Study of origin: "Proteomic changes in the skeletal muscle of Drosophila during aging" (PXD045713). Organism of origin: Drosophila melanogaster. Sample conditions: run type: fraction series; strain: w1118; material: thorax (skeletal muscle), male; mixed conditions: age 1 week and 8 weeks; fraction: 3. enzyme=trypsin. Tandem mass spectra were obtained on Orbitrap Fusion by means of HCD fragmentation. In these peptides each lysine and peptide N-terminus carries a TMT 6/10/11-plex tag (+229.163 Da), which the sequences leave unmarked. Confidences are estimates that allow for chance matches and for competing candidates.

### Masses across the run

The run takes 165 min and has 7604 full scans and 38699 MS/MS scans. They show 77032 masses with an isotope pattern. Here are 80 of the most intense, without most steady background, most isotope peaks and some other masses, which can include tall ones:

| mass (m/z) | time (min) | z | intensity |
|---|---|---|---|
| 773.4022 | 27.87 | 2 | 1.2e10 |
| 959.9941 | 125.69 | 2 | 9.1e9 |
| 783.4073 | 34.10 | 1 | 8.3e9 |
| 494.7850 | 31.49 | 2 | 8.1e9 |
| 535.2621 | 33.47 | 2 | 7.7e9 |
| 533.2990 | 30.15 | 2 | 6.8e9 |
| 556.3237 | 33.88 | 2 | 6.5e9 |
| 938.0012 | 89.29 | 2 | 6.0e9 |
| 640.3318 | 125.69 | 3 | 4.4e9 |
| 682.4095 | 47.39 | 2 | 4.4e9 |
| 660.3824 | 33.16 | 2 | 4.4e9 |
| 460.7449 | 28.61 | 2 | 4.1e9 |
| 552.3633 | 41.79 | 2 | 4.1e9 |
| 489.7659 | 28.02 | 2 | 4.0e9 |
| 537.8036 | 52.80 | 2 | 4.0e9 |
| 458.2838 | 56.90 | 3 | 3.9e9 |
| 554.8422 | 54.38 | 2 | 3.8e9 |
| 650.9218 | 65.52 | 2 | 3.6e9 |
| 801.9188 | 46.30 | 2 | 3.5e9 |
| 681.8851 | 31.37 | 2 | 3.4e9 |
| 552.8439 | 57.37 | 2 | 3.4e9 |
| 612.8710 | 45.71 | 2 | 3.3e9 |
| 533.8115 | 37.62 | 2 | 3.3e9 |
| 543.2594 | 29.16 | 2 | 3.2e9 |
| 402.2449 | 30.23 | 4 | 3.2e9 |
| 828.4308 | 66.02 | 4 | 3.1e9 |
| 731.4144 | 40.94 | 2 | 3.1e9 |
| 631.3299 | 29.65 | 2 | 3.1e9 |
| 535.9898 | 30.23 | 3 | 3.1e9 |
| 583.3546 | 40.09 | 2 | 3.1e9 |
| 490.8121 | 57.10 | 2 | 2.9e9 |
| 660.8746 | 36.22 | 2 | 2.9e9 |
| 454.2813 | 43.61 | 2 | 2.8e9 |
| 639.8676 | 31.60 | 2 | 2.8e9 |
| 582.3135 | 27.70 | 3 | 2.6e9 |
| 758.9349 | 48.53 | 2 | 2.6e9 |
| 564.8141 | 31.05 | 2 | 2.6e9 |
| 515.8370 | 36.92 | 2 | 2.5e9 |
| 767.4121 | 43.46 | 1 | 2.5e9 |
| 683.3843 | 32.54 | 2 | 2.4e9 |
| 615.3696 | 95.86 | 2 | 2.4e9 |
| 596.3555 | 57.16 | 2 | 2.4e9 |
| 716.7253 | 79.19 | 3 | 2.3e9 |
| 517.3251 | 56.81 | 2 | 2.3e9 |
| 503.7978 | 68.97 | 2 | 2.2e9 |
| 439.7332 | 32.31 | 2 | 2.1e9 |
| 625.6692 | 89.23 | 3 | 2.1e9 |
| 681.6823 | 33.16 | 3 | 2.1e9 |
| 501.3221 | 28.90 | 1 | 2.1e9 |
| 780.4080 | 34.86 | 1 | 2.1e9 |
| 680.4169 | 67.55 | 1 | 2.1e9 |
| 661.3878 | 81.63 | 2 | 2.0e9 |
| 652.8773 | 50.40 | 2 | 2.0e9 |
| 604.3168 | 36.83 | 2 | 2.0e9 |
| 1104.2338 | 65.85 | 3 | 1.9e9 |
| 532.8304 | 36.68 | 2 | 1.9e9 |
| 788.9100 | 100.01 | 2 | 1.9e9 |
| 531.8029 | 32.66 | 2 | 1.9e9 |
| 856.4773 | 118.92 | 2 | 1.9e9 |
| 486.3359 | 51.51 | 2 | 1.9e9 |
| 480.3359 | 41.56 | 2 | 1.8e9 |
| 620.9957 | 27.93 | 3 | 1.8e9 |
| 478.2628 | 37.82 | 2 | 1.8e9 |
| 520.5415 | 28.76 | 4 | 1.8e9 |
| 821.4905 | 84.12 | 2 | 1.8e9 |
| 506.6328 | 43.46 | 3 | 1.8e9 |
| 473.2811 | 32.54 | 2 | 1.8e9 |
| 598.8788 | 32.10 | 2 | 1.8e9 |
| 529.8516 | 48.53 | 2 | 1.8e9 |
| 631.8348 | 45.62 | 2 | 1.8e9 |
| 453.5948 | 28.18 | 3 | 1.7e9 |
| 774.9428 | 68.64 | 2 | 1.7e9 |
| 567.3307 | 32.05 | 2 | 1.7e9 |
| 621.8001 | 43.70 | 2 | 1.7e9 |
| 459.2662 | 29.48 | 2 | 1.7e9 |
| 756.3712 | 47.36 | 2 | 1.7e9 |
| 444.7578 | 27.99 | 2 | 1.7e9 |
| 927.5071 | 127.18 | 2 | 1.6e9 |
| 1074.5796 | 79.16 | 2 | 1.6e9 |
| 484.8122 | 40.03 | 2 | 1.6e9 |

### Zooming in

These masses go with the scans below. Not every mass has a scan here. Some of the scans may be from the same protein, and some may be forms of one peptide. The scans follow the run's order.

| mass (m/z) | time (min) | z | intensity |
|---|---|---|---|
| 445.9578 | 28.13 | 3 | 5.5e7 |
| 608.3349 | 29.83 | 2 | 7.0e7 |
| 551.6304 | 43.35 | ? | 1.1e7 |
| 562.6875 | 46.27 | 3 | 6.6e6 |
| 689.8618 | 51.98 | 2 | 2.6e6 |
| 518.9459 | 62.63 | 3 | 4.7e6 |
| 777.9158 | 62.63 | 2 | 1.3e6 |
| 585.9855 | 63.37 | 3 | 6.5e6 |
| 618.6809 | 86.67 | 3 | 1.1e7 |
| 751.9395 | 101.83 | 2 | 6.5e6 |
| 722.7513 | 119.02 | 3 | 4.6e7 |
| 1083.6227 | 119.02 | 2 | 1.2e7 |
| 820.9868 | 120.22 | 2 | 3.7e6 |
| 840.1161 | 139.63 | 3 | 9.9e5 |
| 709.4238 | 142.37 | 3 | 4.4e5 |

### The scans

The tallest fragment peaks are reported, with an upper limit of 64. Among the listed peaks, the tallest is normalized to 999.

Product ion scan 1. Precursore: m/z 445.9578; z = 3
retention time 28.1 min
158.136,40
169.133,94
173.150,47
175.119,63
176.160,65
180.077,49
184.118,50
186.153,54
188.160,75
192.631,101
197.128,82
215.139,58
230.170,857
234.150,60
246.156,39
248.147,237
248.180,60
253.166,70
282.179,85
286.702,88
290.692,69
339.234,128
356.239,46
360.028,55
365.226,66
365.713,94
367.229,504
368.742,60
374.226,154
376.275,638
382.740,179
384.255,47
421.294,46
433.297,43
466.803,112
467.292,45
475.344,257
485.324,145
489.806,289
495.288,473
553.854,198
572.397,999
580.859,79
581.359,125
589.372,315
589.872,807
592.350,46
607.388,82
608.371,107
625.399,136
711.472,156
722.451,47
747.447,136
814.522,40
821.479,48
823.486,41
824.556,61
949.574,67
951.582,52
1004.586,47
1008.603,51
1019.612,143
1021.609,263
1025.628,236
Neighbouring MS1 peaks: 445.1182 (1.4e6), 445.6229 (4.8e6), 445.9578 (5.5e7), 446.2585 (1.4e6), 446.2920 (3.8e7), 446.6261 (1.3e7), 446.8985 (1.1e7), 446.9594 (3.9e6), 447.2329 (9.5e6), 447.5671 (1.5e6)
Leading candidate: HQLRPVK
Confidence: 0.99
Protein: RH64870p (Ucp4A, Q9VX14)
Ions assigned:
* 376.275 = y1+
* 475.344 = y2+
* 572.397 = y3+
* 286.702 = y3++
* 421.294 = y5++
* 485.324 = y6++
* 367.229 = b1+
* 184.118 = b1++
* 495.288 = b2+
* 248.147 = b2++
* 608.371 = b3+
* 382.740 = b4++
* 711.472 = y4-NH3+
* 356.239 = y4-NH3++
* 824.556 = y5-NH3+
* 747.447 = b4-NH3+
* 374.226 = b4-NH3++
* 339.234 = a1+
* 467.292 = a2+
* 169.133 = PV-CO internal
* 197.128 = PV internal
* 230.170 = cleaved tag

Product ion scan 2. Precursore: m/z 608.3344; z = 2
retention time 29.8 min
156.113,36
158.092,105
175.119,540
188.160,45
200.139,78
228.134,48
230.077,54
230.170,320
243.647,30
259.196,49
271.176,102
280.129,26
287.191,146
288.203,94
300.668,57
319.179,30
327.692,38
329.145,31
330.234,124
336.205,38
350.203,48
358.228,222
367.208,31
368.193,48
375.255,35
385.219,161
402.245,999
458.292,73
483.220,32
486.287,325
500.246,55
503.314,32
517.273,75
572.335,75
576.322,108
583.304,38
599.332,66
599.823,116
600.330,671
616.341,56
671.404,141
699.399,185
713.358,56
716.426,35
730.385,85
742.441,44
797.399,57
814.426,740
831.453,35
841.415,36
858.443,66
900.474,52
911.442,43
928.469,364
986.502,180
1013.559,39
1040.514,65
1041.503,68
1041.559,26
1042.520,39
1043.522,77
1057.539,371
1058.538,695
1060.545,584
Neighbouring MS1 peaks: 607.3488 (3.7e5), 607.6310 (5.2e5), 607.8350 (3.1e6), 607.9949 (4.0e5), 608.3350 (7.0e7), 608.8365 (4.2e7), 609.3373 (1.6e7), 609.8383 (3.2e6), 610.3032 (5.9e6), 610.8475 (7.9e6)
Leading candidate: GAQNVDNLR
Confidence: 0.99
Protein: Methionine--tRNA ligase, cytoplasmic (MetRS, A1ZBE9)
Ions assigned:
* 175.119 = y1+
* 288.203 = y2+
* 402.245 = y3+
* 517.273 = y4+
* 616.341 = y5+
* 730.385 = y6+
* 858.443 = y7+
* 287.191 = b1+
* 358.228 = b2+
* 486.287 = b3+
* 600.330 = b4+
* 699.399 = b5+
* 814.426 = b6+
* 928.469 = b7+
* 1041.559 = b8+
* 158.092 = y1-NH3+
* 271.176 = y2-NH3+
* 385.219 = y3-NH3+
* 500.246 = y4-NH3+
* 713.358 = y6-NH3+
* 841.415 = y7-NH3+
* 583.304 = b4-NH3+
* 797.399 = b6-NH3+
* 911.442 = b7-NH3+
* 259.196 = a1+
* 330.234 = a2+
* 458.292 = a3+
* 572.335 = a4+
* 671.404 = a5+
* 900.474 = a7+
* 1013.559 = a8+
* 599.332 = parent-H2O++
* 599.823 = parent-NH3++
* 200.139 = NL-CO internal
* 228.134 = NL internal
* 230.077 = DN internal
* 329.145 = NVD internal
* 230.170 = cleaved tag

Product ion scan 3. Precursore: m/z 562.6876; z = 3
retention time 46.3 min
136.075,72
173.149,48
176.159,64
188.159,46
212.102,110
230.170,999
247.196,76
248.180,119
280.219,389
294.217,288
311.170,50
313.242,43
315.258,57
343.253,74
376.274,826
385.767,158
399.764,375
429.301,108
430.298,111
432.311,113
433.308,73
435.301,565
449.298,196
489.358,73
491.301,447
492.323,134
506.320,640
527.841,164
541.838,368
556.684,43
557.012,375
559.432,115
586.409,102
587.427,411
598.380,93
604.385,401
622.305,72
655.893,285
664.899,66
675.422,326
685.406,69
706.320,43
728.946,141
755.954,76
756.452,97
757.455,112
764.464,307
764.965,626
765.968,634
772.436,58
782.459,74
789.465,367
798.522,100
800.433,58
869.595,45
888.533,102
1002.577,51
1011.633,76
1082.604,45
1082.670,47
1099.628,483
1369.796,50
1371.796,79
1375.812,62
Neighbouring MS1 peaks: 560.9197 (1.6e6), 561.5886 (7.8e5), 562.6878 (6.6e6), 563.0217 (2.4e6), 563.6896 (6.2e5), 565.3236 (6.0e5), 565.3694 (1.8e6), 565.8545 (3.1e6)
Leading candidate: KPNVNALDK
Confidence: 0.99
Protein: Ankyrin repeat-rich membrane spanning, isoform P (Arms, Q9W2I0)
Ions assigned:
* 376.274 = y1+
* 491.301 = y2+
* 604.385 = y3+
* 675.422 = y4+
* 789.465 = y5+
* 888.533 = y6+
* 1002.577 = y7+
* 1099.628 = y8+
* 587.427 = b1+
* 294.217 = b1++
* 798.522 = b3+
* 399.764 = b3++
* 449.298 = b4++
* 1011.633 = b5+
* 506.320 = b5++
* 1082.670 = b6+
* 541.838 = b6++
* 598.380 = b7++
* 655.893 = b8++
* 772.436 = y5-NH3+
* 1082.604 = y8-NH3+
* 559.432 = a1+
* 556.684 = parent-H2O+++
* 557.012 = parent-NH3+++
* 212.102 = PN internal
* 311.170 = PNV internal
* 230.170 = cleaved tag

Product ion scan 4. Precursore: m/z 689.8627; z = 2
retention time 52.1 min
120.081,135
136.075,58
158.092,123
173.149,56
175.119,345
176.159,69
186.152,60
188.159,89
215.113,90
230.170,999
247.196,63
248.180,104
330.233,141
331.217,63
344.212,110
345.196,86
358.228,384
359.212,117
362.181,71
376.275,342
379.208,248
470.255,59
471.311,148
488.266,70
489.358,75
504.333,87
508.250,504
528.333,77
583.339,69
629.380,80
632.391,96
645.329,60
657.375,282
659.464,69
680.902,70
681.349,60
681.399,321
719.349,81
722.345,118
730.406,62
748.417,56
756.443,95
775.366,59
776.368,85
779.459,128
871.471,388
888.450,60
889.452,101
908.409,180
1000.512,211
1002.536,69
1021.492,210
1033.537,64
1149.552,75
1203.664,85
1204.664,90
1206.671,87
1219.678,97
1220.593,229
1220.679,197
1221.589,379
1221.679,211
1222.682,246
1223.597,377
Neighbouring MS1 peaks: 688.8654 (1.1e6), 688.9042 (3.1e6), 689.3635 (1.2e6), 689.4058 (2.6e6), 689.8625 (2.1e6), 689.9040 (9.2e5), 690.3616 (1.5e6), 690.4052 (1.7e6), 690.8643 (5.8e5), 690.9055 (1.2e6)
Leading candidate: QLGEVDEFGR
Confidence: 0.99
Protein: Probable cytochrome P450 4ac1 (Cyp4ac1, Q9VMS9)
Ions assigned:
* 175.119 = y1+
* 379.208 = y3+
* 508.250 = y4+
* 722.345 = y6+
* 908.409 = y8+
* 1021.492 = y9+
* 358.228 = b1+
* 471.311 = b2+
* 528.333 = b3+
* 657.375 = b4+
* 756.443 = b5+
* 871.471 = b6+
* 1000.512 = b7+
* 158.092 = y1-NH3+
* 215.113 = y2-NH3+
* 362.181 = y3-NH3+
* 330.233 = a1+
* 629.380 = a4+
* 681.349 = parent-NH3++
* 120.081 = imm. F
* 230.170 = cleaved tag

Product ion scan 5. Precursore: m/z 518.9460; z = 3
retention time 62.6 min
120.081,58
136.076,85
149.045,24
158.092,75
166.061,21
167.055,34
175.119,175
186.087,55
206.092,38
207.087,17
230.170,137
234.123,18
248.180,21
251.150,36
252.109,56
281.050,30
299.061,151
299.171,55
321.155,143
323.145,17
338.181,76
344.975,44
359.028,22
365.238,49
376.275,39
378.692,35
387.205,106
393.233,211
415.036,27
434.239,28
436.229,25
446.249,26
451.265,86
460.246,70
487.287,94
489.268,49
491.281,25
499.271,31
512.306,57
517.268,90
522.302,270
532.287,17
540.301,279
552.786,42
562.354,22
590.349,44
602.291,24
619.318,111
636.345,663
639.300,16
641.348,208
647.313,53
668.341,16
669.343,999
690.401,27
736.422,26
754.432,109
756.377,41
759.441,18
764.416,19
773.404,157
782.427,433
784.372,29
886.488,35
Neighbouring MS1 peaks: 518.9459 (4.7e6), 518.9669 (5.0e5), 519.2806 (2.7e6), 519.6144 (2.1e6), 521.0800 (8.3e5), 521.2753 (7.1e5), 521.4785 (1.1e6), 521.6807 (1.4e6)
Leading candidate: YFELHNAIYR
Confidence: 0.99
Protein: Methionine--tRNA ligase, cytoplasmic (MetRS, A1ZBE9)
Ions assigned:
* 175.119 = y1+
* 338.181 = y2+
* 451.265 = y3+
* 522.302 = y4+
* 636.345 = y5+
* 773.404 = y6+
* 387.205 = y6++
* 886.488 = y7+
* 393.233 = b1+
* 540.301 = b2+
* 669.343 = b3+
* 782.427 = b4+
* 460.246 = b5++
* 517.268 = b6++
* 552.786 = b7++
* 158.092 = y1-NH3+
* 321.155 = y2-NH3+
* 434.239 = y3-NH3+
* 619.318 = y5-NH3+
* 756.377 = y6-NH3+
* 378.692 = y6-NH3++
* 764.416 = b4-H2O+
* 365.238 = a1+
* 512.306 = a2+
* 641.348 = a3+
* 754.432 = a4+
* 186.087 = NA internal
* 251.150 = LH internal
* 252.109 = HN internal
* 299.171 = NAI internal
* 323.145 = HNA internal
* 436.229 = LHNA internal
* 120.081 = imm. F
* 136.076 = imm. Y
* 230.170 = cleaved tag

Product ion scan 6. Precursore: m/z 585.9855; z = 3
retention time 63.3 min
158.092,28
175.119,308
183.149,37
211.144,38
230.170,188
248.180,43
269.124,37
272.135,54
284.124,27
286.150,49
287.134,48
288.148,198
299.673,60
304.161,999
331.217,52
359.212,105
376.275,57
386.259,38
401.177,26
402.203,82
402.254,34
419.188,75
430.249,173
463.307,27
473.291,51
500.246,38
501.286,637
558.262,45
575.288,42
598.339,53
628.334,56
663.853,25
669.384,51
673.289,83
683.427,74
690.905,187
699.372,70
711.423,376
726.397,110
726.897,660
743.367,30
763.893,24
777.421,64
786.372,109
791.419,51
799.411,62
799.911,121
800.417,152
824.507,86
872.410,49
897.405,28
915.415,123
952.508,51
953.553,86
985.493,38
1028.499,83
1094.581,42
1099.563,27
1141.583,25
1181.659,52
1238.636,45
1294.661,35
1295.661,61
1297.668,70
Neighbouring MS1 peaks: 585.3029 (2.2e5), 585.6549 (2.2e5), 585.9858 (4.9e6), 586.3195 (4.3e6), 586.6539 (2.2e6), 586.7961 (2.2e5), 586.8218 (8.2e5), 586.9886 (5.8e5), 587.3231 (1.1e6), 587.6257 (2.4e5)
Leading candidate: EAAPLLELDRDER
Confidence: 0.99
Protein: Ankyrin repeat-rich membrane spanning, isoform P (Arms, Q9W2I0)
Ions assigned:
* 175.119 = y1+
* 304.161 = y2+
* 419.188 = y3+
* 575.288 = y4+
* 288.148 = y4++
* 402.203 = y6++
* 628.334 = y10++
* 663.853 = y11++
* 699.372 = y12++
* 359.212 = b1+
* 430.249 = b2+
* 501.286 = b3+
* 598.339 = b4+
* 711.423 = b5+
* 824.507 = b6+
* 953.553 = b7+
* 1181.659 = b9+
* 669.384 = b10++
* 726.897 = b11++
* 791.419 = b12++
* 158.092 = y1-NH3+
* 286.150 = y2-H2O+
* 287.134 = y2-NH3+
* 401.177 = y3-H2O+
* 558.262 = y4-NH3+
* 673.289 = y5-NH3+
* 786.372 = y6-NH3+
* 915.415 = y7-NH3+
* 1028.499 = y8-NH3+
* 1141.583 = y9-NH3+
* 1238.636 = y10-NH3+
* 331.217 = a1+
* 402.254 = a2+
* 473.291 = a3+
* 683.427 = a5+
* 183.149 = PL-CO internal
* 211.144 = PL internal
* 272.135 = DR internal
* 500.246 = LDRD internal
* 230.170 = cleaved tag

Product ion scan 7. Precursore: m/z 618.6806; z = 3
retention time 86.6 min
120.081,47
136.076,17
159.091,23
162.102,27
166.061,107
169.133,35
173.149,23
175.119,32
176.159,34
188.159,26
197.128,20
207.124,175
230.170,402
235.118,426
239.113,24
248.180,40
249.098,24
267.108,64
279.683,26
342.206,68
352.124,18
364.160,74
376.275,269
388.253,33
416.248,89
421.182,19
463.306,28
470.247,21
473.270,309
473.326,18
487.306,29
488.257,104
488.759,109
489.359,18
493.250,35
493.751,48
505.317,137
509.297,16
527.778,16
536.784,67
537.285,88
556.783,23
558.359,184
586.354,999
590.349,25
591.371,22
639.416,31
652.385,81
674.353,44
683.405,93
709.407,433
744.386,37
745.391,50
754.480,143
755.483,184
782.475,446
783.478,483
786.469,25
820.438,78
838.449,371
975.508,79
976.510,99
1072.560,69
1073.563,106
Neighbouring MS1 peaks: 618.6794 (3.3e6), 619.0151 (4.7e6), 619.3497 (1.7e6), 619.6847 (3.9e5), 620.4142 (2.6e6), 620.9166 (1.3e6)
Leading candidate: WGIPVPHEGFEK
Confidence: 0.99
Protein: Methionine--tRNA ligase, cytoplasmic (MetRS, A1ZBE9)
Ions assigned:
* 376.275 = y1+
* 505.317 = y2+
* 652.385 = y3+
* 709.407 = y4+
* 838.449 = y5+
* 975.508 = y6+
* 488.257 = y6++
* 1072.560 = y7+
* 536.784 = y7++
* 416.248 = b1+
* 473.270 = b2+
* 586.354 = b3+
* 683.405 = b4+
* 782.475 = b5+
* 487.306 = y2-H2O+
* 820.438 = y5-H2O+
* 527.778 = y7-H2O++
* 388.253 = a1+
* 558.359 = a3+
* 754.480 = a5+
* 169.133 = PV-CO internal
* 197.128 = PV internal
* 207.124 = PH-CO internal
* 235.118 = PH internal
* 239.113 = HE-CO internal
* 249.098 = HE-H2O internal
* 267.108 = HE internal
* 364.160 = PHE internal
* 421.182 = PHEG internal
* 120.081 = imm. F
* 159.091 = imm. W
* 230.170 = cleaved tag
* 488.759 = y6++ 13C
* 537.285 = y7++ 13C

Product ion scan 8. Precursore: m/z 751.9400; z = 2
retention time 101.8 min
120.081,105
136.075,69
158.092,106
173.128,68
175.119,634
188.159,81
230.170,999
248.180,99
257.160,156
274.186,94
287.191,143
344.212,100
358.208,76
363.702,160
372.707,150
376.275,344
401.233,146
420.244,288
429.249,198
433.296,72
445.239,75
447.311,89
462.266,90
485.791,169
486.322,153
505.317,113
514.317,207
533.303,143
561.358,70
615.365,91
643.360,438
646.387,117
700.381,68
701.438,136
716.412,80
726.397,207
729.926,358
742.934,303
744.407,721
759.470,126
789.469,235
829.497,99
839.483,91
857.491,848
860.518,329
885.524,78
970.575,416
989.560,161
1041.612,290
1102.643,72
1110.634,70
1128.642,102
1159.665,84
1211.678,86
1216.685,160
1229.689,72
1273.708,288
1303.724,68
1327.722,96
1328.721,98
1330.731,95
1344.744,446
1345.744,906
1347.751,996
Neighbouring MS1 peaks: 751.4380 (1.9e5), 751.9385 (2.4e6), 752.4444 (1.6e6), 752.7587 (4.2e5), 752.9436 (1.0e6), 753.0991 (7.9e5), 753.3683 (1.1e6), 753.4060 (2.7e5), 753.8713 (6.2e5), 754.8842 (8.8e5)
Leading candidate: GGGLETLLASTVR
Confidence: 0.99
Protein: RE45246p (CG7889, Q8SYQ1)
Ions assigned:
* 175.119 = y1+
* 274.186 = y2+
* 462.266 = y4+
* 533.303 = y5+
* 646.387 = y6+
* 759.470 = y7+
* 860.518 = y8+
* 989.560 = y9+
* 1102.643 = y10+
* 1159.665 = y11+
* 1216.685 = y12+
* 287.191 = b1+
* 344.212 = b2+
* 401.233 = b3+
* 514.317 = b4+
* 643.360 = b5+
* 744.407 = b6+
* 857.491 = b7+
* 970.575 = b8+
* 1041.612 = b9+
* 1128.642 = b10+
* 1229.689 = b11+
* 158.092 = y1-NH3+
* 257.160 = y2-NH3+
* 358.208 = y3-NH3+
* 445.239 = y4-NH3+
* 726.397 = b6-H2O+
* 839.483 = b7-H2O+
* 1110.634 = b10-H2O+
* 1211.678 = b11-H2O+
* 486.322 = a4+
* 615.365 = a5+
* 716.412 = a6+
* 829.497 = a7+
* 742.934 = parent-H2O++
* 230.170 = cleaved tag

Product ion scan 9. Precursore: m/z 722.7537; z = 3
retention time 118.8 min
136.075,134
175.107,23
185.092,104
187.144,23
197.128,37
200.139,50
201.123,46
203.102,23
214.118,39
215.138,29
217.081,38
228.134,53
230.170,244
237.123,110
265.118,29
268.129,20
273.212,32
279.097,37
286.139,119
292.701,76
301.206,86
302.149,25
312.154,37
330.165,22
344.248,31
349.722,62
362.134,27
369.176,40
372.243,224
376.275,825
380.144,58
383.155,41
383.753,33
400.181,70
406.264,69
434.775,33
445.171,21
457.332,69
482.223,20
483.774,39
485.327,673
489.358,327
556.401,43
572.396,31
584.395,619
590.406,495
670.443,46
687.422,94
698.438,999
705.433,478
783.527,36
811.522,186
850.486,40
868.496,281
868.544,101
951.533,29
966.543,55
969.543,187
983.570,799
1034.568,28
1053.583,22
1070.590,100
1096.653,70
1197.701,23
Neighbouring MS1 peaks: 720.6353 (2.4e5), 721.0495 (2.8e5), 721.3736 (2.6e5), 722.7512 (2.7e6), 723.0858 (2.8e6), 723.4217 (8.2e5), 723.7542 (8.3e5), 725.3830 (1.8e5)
Leading candidate: AALVNLGDLTTYDTIK
Confidence: 0.99
Protein: RH64870p (Ucp4A, Q9VX14)
Ions assigned:
* 376.275 = y1+
* 489.358 = y2+
* 590.406 = y3+
* 705.433 = y4+
* 868.496 = y5+
* 969.543 = y6+
* 1070.590 = y7+
* 301.206 = b1+
* 372.243 = b2+
* 485.327 = b3+
* 584.395 = b4+
* 698.438 = b5+
* 811.522 = b6+
* 868.544 = b7+
* 983.570 = b8+
* 1096.653 = b9+
* 1197.701 = b10+
* 572.396 = y3-H2O+
* 687.422 = y4-H2O+
* 850.486 = y5-H2O+
* 951.533 = y6-H2O+
* 966.543 = b8-NH3+
* 273.212 = a1+
* 344.248 = a2+
* 457.332 = a3+
* 556.401 = a4+
* 670.443 = a5+
* 783.527 = a6+
* 175.107 = TT-CO internal
* 185.092 = TT-H2O internal
* 187.144 = LT-CO internal
* 197.128 = LT-H2O internal
* 200.139 = NL-CO internal
* 203.102 = TT internal
* 214.118 = VN internal
* 215.138 = LT internal
* 217.081 = DT internal
* 228.134 = NL internal
* 237.123 = TY-CO internal
* 265.118 = TY internal
* 279.097 = YD internal
* 286.139 = LGD internal
* 312.154 = DLT-H2O internal
* 330.165 = DLT internal
* 362.134 = TYD-H2O internal
* 380.144 = TYD internal
* 400.181 = NLGD internal
* 136.075 = imm. Y
* 230.170 = cleaved tag

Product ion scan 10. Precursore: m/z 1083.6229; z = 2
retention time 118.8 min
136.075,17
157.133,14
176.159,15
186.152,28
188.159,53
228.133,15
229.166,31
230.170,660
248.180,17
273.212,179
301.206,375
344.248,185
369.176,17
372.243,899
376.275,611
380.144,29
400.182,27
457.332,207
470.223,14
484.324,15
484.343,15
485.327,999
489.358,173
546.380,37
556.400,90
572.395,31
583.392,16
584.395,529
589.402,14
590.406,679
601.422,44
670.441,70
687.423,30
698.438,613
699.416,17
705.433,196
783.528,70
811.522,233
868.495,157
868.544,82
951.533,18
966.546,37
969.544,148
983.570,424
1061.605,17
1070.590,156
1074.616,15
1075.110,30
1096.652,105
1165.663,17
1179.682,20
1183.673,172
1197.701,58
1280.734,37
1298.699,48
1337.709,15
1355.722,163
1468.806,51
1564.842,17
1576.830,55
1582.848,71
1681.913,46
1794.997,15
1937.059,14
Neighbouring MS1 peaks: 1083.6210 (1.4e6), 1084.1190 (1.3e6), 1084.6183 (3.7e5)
Same neutral mass as scan 9, at another charge and at about the same time. Shared peaks include that scan's b10+, y1+, y2+, y3+, y4+, y5+, y6+ and y7+.
Leading candidate: AALVNLGDLTTYDTIK
Confidence: 0.99
Protein: RH64870p (Ucp4A, Q9VX14)
Ions assigned:
* 376.275 = y1+
* 489.358 = y2+
* 590.406 = y3+
* 705.433 = y4+
* 868.495 = y5+
* 969.544 = y6+
* 1070.590 = y7+
* 1183.673 = y8+
* 1298.699 = y9+
* 1355.722 = y10+
* 1468.806 = y11+
* 1582.848 = y12+
* 1681.913 = y13+
* 1794.997 = y14+
* 301.206 = b1+
* 372.243 = b2+
* 485.327 = b3+
* 584.395 = b4+
* 698.438 = b5+
* 811.522 = b6+
* 868.544 = b7+
* 983.570 = b8+
* 1096.652 = b9+
* 1197.701 = b10+
* 1576.830 = b13+
* 572.395 = y3-H2O+
* 687.423 = y4-H2O+
* 951.533 = y6-H2O+
* 1165.663 = y8-H2O+
* 1337.709 = y10-H2O+
* 1564.842 = y12-H2O+
* 966.546 = b8-NH3+
* 1179.682 = b10-H2O+
* 1280.734 = b11-H2O+
* 273.212 = a1+
* 344.248 = a2+
* 457.332 = a3+
* 556.400 = a4+
* 670.441 = a5+
* 783.528 = a6+
* 1074.616 = parent-H2O++
* 1075.110 = parent-NH3++
* 228.133 = NL internal
* 380.144 = TYD internal
* 400.182 = NLGD internal
* 136.075 = imm. Y
* 230.170 = cleaved tag

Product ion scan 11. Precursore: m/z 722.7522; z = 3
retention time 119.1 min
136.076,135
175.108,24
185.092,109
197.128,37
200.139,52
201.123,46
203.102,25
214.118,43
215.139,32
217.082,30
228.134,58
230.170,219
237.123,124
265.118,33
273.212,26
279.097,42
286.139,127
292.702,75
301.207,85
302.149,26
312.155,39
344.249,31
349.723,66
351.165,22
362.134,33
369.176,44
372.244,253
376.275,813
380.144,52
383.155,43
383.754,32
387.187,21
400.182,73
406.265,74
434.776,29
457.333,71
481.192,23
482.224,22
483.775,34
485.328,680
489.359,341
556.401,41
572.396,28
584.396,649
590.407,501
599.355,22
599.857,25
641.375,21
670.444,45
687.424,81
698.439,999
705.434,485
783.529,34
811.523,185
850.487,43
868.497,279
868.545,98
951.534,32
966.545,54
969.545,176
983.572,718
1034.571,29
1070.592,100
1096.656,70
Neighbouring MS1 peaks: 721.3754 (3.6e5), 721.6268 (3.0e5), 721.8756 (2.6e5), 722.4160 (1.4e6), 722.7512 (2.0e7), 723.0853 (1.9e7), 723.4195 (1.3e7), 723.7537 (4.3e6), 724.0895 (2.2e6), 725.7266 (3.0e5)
Same neutral mass as scan 10, at another charge and at about the same time. The peaks in common include scan 10's b9+, y1+, y2+, y3+, y4+, y5+, y6+ and y7+.
Leading candidate: AALVNLGDLTTYDTIK
Confidence: 0.99
Protein: RH64870p (Ucp4A, Q9VX14)
Ions assigned:
* 376.275 = y1+
* 489.359 = y2+
* 590.407 = y3+
* 705.434 = y4+
* 868.497 = y5+
* 969.545 = y6+
* 1070.592 = y7+
* 301.207 = b1+
* 372.244 = b2+
* 485.328 = b3+
* 584.396 = b4+
* 698.439 = b5+
* 811.523 = b6+
* 868.545 = b7+
* 983.572 = b8+
* 1096.656 = b9+
* 572.396 = y3-H2O+
* 687.424 = y4-H2O+
* 850.487 = y5-H2O+
* 951.534 = y6-H2O+
* 966.545 = b8-NH3+
* 273.212 = a1+
* 344.249 = a2+
* 457.333 = a3+
* 556.401 = a4+
* 670.444 = a5+
* 783.529 = a6+
* 175.108 = TT-CO internal
* 185.092 = TT-H2O internal
* 197.128 = LT-H2O internal
* 200.139 = NL-CO internal
* 203.102 = TT internal
* 214.118 = VN internal
* 215.139 = LT internal
* 217.082 = DT internal
* 228.134 = NL internal
* 237.123 = TY-CO internal
* 265.118 = TY internal
* 279.097 = YD internal
* 286.139 = LGD internal
* 362.134 = TYD-H2O internal
* 380.144 = TYD internal
* 387.187 = GDLT internal
* 400.182 = NLGD internal
* 481.192 = TTYD internal
* 136.076 = imm. Y
* 230.170 = cleaved tag

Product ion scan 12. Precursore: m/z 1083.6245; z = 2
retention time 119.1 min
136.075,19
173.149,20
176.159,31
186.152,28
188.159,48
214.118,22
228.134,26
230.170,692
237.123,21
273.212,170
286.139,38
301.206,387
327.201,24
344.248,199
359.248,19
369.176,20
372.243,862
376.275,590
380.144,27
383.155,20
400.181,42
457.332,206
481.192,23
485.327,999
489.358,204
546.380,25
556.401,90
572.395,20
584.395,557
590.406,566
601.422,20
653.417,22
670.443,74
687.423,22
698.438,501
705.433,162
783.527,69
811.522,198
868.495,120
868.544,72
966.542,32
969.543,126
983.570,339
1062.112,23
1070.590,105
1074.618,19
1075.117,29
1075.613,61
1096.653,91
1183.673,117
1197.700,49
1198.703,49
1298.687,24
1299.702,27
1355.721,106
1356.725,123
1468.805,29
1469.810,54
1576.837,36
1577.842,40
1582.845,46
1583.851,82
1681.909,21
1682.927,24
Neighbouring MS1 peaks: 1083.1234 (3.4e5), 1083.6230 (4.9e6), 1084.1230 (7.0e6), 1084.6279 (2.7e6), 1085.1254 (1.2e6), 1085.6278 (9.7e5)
The same neutral mass as scan 11, in a different charge state and at about the same time. Recurring here: scan 11's b9+, y1+, y2+, y3+, y4+, y5+, y6+ and y7+.
Leading candidate: AALVNLGDLTTYDTIK
Confidence: 0.99
Protein: RH64870p (Ucp4A, Q9VX14)
Ions assigned:
* 376.275 = y1+
* 489.358 = y2+
* 590.406 = y3+
* 705.433 = y4+
* 868.495 = y5+
* 969.543 = y6+
* 1070.590 = y7+
* 1183.673 = y8+
* 1355.721 = y10+
* 1468.805 = y11+
* 1582.845 = y12+
* 1681.909 = y13+
* 301.206 = b1+
* 372.243 = b2+
* 485.327 = b3+
* 584.395 = b4+
* 698.438 = b5+
* 811.522 = b6+
* 868.544 = b7+
* 983.570 = b8+
* 1096.653 = b9+
* 1197.700 = b10+
* 1576.837 = b13+
* 359.248 = y1-NH3+
* 572.395 = y3-H2O+
* 687.423 = y4-H2O+
* 966.542 = b8-NH3+
* 273.212 = a1+
* 344.248 = a2+
* 457.332 = a3+
* 556.401 = a4+
* 670.443 = a5+
* 783.527 = a6+
* 1074.618 = parent-H2O++
* 1075.117 = parent-NH3++
* 214.118 = VN internal
* 228.134 = NL internal
* 286.139 = LGD internal
* 327.201 = LVN internal
* 380.144 = TYD internal
* 400.181 = NLGD internal
* 481.192 = TTYD internal
* 136.075 = imm. Y
* 230.170 = cleaved tag
* 1075.613 = parent-NH3++ 13C
* 1198.703 = b10+ 13C
* 1356.725 = y10+ 13C
* 1577.842 = b13+ 13C
* 1583.851 = y12+ 13C

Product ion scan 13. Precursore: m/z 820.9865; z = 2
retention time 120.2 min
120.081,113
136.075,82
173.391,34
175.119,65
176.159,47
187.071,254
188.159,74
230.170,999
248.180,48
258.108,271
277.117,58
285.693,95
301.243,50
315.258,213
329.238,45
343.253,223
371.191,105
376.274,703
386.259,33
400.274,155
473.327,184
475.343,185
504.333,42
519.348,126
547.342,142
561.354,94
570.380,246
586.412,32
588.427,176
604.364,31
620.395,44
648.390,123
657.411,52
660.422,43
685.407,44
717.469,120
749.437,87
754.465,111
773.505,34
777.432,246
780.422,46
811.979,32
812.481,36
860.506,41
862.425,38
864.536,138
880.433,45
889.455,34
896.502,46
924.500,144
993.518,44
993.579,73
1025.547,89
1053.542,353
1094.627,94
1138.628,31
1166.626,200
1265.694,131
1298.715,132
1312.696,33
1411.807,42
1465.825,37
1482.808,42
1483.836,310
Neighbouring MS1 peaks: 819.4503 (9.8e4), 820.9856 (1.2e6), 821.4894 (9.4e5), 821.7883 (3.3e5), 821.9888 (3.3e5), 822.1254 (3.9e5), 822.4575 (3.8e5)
Leading candidate: LGFTEFELVK
Confidence: 0.99
Protein: arginine kinase (Argk3, Q9VF23)
Ions assigned:
* 376.274 = y1+
* 475.343 = y2+
* 588.427 = y3+
* 717.469 = y4+
* 864.536 = y5+
* 993.579 = y6+
* 1094.627 = y7+
* 1298.715 = y9+
* 343.253 = b1+
* 400.274 = b2+
* 547.342 = b3+
* 648.390 = b4+
* 777.432 = b5+
* 924.500 = b6+
* 1053.542 = b7+
* 1166.626 = b8+
* 1265.694 = b9+
* 315.258 = a1+
* 519.348 = a3+
* 620.395 = a4+
* 749.437 = a5+
* 896.502 = a6+
* 1025.547 = a7+
* 1138.628 = a8+
* 811.979 = parent-H2O++
* 277.117 = EF internal
* 120.081 = imm. F
* 230.170 = cleaved tag
* 812.481 = parent-H2O++ 13C

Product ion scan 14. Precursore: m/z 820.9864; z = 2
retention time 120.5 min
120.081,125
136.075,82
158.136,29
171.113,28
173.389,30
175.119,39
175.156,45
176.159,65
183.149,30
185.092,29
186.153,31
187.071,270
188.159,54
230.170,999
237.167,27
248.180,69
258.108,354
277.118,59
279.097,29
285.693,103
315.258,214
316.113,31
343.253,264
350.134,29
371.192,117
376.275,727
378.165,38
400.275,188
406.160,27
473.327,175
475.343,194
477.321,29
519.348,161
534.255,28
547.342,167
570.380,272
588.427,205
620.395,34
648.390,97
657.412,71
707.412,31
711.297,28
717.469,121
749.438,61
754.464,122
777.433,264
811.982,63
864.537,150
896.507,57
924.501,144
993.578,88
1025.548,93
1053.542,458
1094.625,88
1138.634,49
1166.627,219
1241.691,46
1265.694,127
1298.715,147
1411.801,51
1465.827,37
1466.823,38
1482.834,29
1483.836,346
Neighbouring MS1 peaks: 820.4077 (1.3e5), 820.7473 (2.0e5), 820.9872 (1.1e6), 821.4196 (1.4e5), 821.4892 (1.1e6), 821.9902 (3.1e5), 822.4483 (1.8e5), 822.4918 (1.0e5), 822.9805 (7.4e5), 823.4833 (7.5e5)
Same precursor as scan 13 and at about the same time. The peaks in common include that scan's y1+, y2+, y3+, y4+, y5+, y6+, y7+ and y9+.
Leading candidate: LGFTEFELVK
Confidence: 0.99
Protein: arginine kinase (Argk3, Q9VF23)
Ions assigned:
* 376.275 = y1+
* 475.343 = y2+
* 588.427 = y3+
* 717.469 = y4+
* 864.537 = y5+
* 993.578 = y6+
* 1094.625 = y7+
* 1241.691 = y8+
* 1298.715 = y9+
* 343.253 = b1+
* 400.275 = b2+
* 547.342 = b3+
* 648.390 = b4+
* 777.433 = b5+
* 924.501 = b6+
* 1053.542 = b7+
* 1166.627 = b8+
* 1265.694 = b9+
* 315.258 = a1+
* 519.348 = a3+
* 620.395 = a4+
* 749.438 = a5+
* 896.507 = a6+
* 1025.548 = a7+
* 1138.634 = a8+
* 811.982 = parent-H2O++
* 277.118 = EF internal
* 378.165 = FTE internal
* 406.160 = EFE internal
* 120.081 = imm. F
* 230.170 = cleaved tag

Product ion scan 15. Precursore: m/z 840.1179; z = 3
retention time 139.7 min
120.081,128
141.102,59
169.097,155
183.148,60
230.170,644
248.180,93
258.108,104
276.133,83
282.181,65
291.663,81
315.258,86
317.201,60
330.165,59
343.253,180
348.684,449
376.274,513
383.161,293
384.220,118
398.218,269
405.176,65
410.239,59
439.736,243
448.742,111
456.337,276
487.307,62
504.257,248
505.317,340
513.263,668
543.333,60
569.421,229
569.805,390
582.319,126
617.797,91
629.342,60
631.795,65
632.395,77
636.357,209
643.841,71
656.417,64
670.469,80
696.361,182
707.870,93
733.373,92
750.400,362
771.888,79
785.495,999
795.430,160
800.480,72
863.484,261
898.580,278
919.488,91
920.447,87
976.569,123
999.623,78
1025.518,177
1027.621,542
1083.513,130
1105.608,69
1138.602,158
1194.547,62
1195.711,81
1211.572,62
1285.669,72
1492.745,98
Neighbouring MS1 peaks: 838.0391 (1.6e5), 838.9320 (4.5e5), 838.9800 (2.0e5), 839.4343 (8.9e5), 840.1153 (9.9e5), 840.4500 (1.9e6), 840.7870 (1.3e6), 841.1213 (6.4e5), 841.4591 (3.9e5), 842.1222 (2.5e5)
Leading candidate: TNHNVTELFQELLNMEK
Confidence: 0.99
Protein: FI18258p1 (Dmel\CG8500, Q9VH66)
Ions assigned:
* 376.274 = y1+
* 505.317 = y2+
* 636.357 = y3+
* 750.400 = y4+
* 863.484 = y5+
* 976.569 = y6+
* 1105.608 = y7+
* 582.319 = b3+
* 291.663 = b3++
* 696.361 = b4+
* 348.684 = b4++
* 795.430 = b5+
* 398.218 = b5++
* 448.742 = b6++
* 1025.518 = b7+
* 513.263 = b7++
* 1138.602 = b8+
* 569.805 = b8++
* 1285.669 = b9+
* 771.888 = b11++
* 487.307 = y2-H2O+
* 733.373 = y4-NH3+
* 439.736 = b6-H2O++
* 504.257 = b7-H2O++
* 258.108 = QE internal
* 276.133 = FQ internal
* 330.165 = VTE internal
* 405.176 = FQE internal
* 120.081 = imm. F
* 230.170 = cleaved tag

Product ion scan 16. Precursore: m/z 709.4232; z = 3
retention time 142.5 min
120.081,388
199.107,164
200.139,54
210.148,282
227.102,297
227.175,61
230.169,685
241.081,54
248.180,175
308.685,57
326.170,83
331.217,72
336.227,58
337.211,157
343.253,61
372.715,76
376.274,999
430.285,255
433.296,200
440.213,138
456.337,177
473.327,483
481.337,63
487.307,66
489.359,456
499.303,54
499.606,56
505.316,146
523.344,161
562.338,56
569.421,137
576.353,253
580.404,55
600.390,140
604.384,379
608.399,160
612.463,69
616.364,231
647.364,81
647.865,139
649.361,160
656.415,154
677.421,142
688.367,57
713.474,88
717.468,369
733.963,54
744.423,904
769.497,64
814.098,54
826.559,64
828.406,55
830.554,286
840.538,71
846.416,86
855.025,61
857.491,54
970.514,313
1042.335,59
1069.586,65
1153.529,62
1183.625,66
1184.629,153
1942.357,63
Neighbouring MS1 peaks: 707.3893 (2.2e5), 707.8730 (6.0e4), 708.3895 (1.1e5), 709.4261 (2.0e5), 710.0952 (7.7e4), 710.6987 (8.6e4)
Leading candidate: TVWQPEVNILLDLK
Confidence: 0.99
Protein: Methionine--tRNA ligase, cytoplasmic (MetRS, A1ZBE9)
Ions assigned:
* 376.274 = y1+
* 489.359 = y2+
* 604.384 = y3+
* 717.468 = y4+
* 830.554 = y5+
* 331.217 = b1+
* 430.285 = b2+
* 616.364 = b3+
* 744.423 = b4+
* 970.514 = b6+
* 1069.586 = b7+
* 1183.625 = b8+
* 326.170 = PEV internal
* 440.213 = PEVN internal
* 230.169 = cleaved tag

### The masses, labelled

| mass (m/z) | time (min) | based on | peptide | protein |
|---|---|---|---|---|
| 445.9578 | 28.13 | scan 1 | HQLRPVK | Ucp4A |
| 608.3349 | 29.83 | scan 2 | GAQNVDNLR | MetRS |
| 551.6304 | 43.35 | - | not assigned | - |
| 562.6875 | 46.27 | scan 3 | KPNVNALDK | Arms |
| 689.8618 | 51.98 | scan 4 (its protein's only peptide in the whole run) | QLGEVDEFGR | Cyp4ac1 (rests on one peptide) |
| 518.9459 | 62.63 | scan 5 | YFELHNAIYR | MetRS |
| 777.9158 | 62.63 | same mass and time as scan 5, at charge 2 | YFELHNAIYR | MetRS |
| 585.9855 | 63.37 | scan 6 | EAAPLLELDRDER | Arms |
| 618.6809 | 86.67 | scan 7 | WGIPVPHEGFEK | MetRS |
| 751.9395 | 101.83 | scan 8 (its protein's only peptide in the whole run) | GGGLETLLASTVR | RE45246p (Q8SYQ1) (rests on one peptide) |
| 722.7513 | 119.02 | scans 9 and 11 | AALVNLGDLTTYDTIK | Ucp4A |
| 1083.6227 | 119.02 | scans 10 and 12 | AALVNLGDLTTYDTIK | Ucp4A |
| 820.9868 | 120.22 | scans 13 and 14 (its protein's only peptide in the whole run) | LGFTEFELVK | Argk3 (rests on one peptide) |
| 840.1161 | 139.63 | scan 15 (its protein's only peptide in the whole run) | TNHNVTELFQELLNMEK | FI18258p1 (Q9VH66) (rests on one peptide) |
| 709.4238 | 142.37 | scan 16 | TVWQPEVNILLDLK | MetRS |

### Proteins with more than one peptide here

- Scans 1, 9, 10, 11 and 12: 2 peptides of RH64870p (Ucp4A, Q9VX14). These scans cover residues 27-33 and 217-232 of its 340 residues.
- Scans 2, 5, 7 and 16: 4 peptides of Methionine--tRNA ligase, cytoplasmic (MetRS, A1ZBE9). These scans cover residues 147-155, 326-335, 491-502 and 917-930 of its 1022 residues.
- Scans 3 and 6: 2 peptides of Ankyrin repeat-rich membrane spanning, isoform P (Arms, Q9W2I0). These scans cover residues 391-399 and 1199-1211 of its 1642 residues.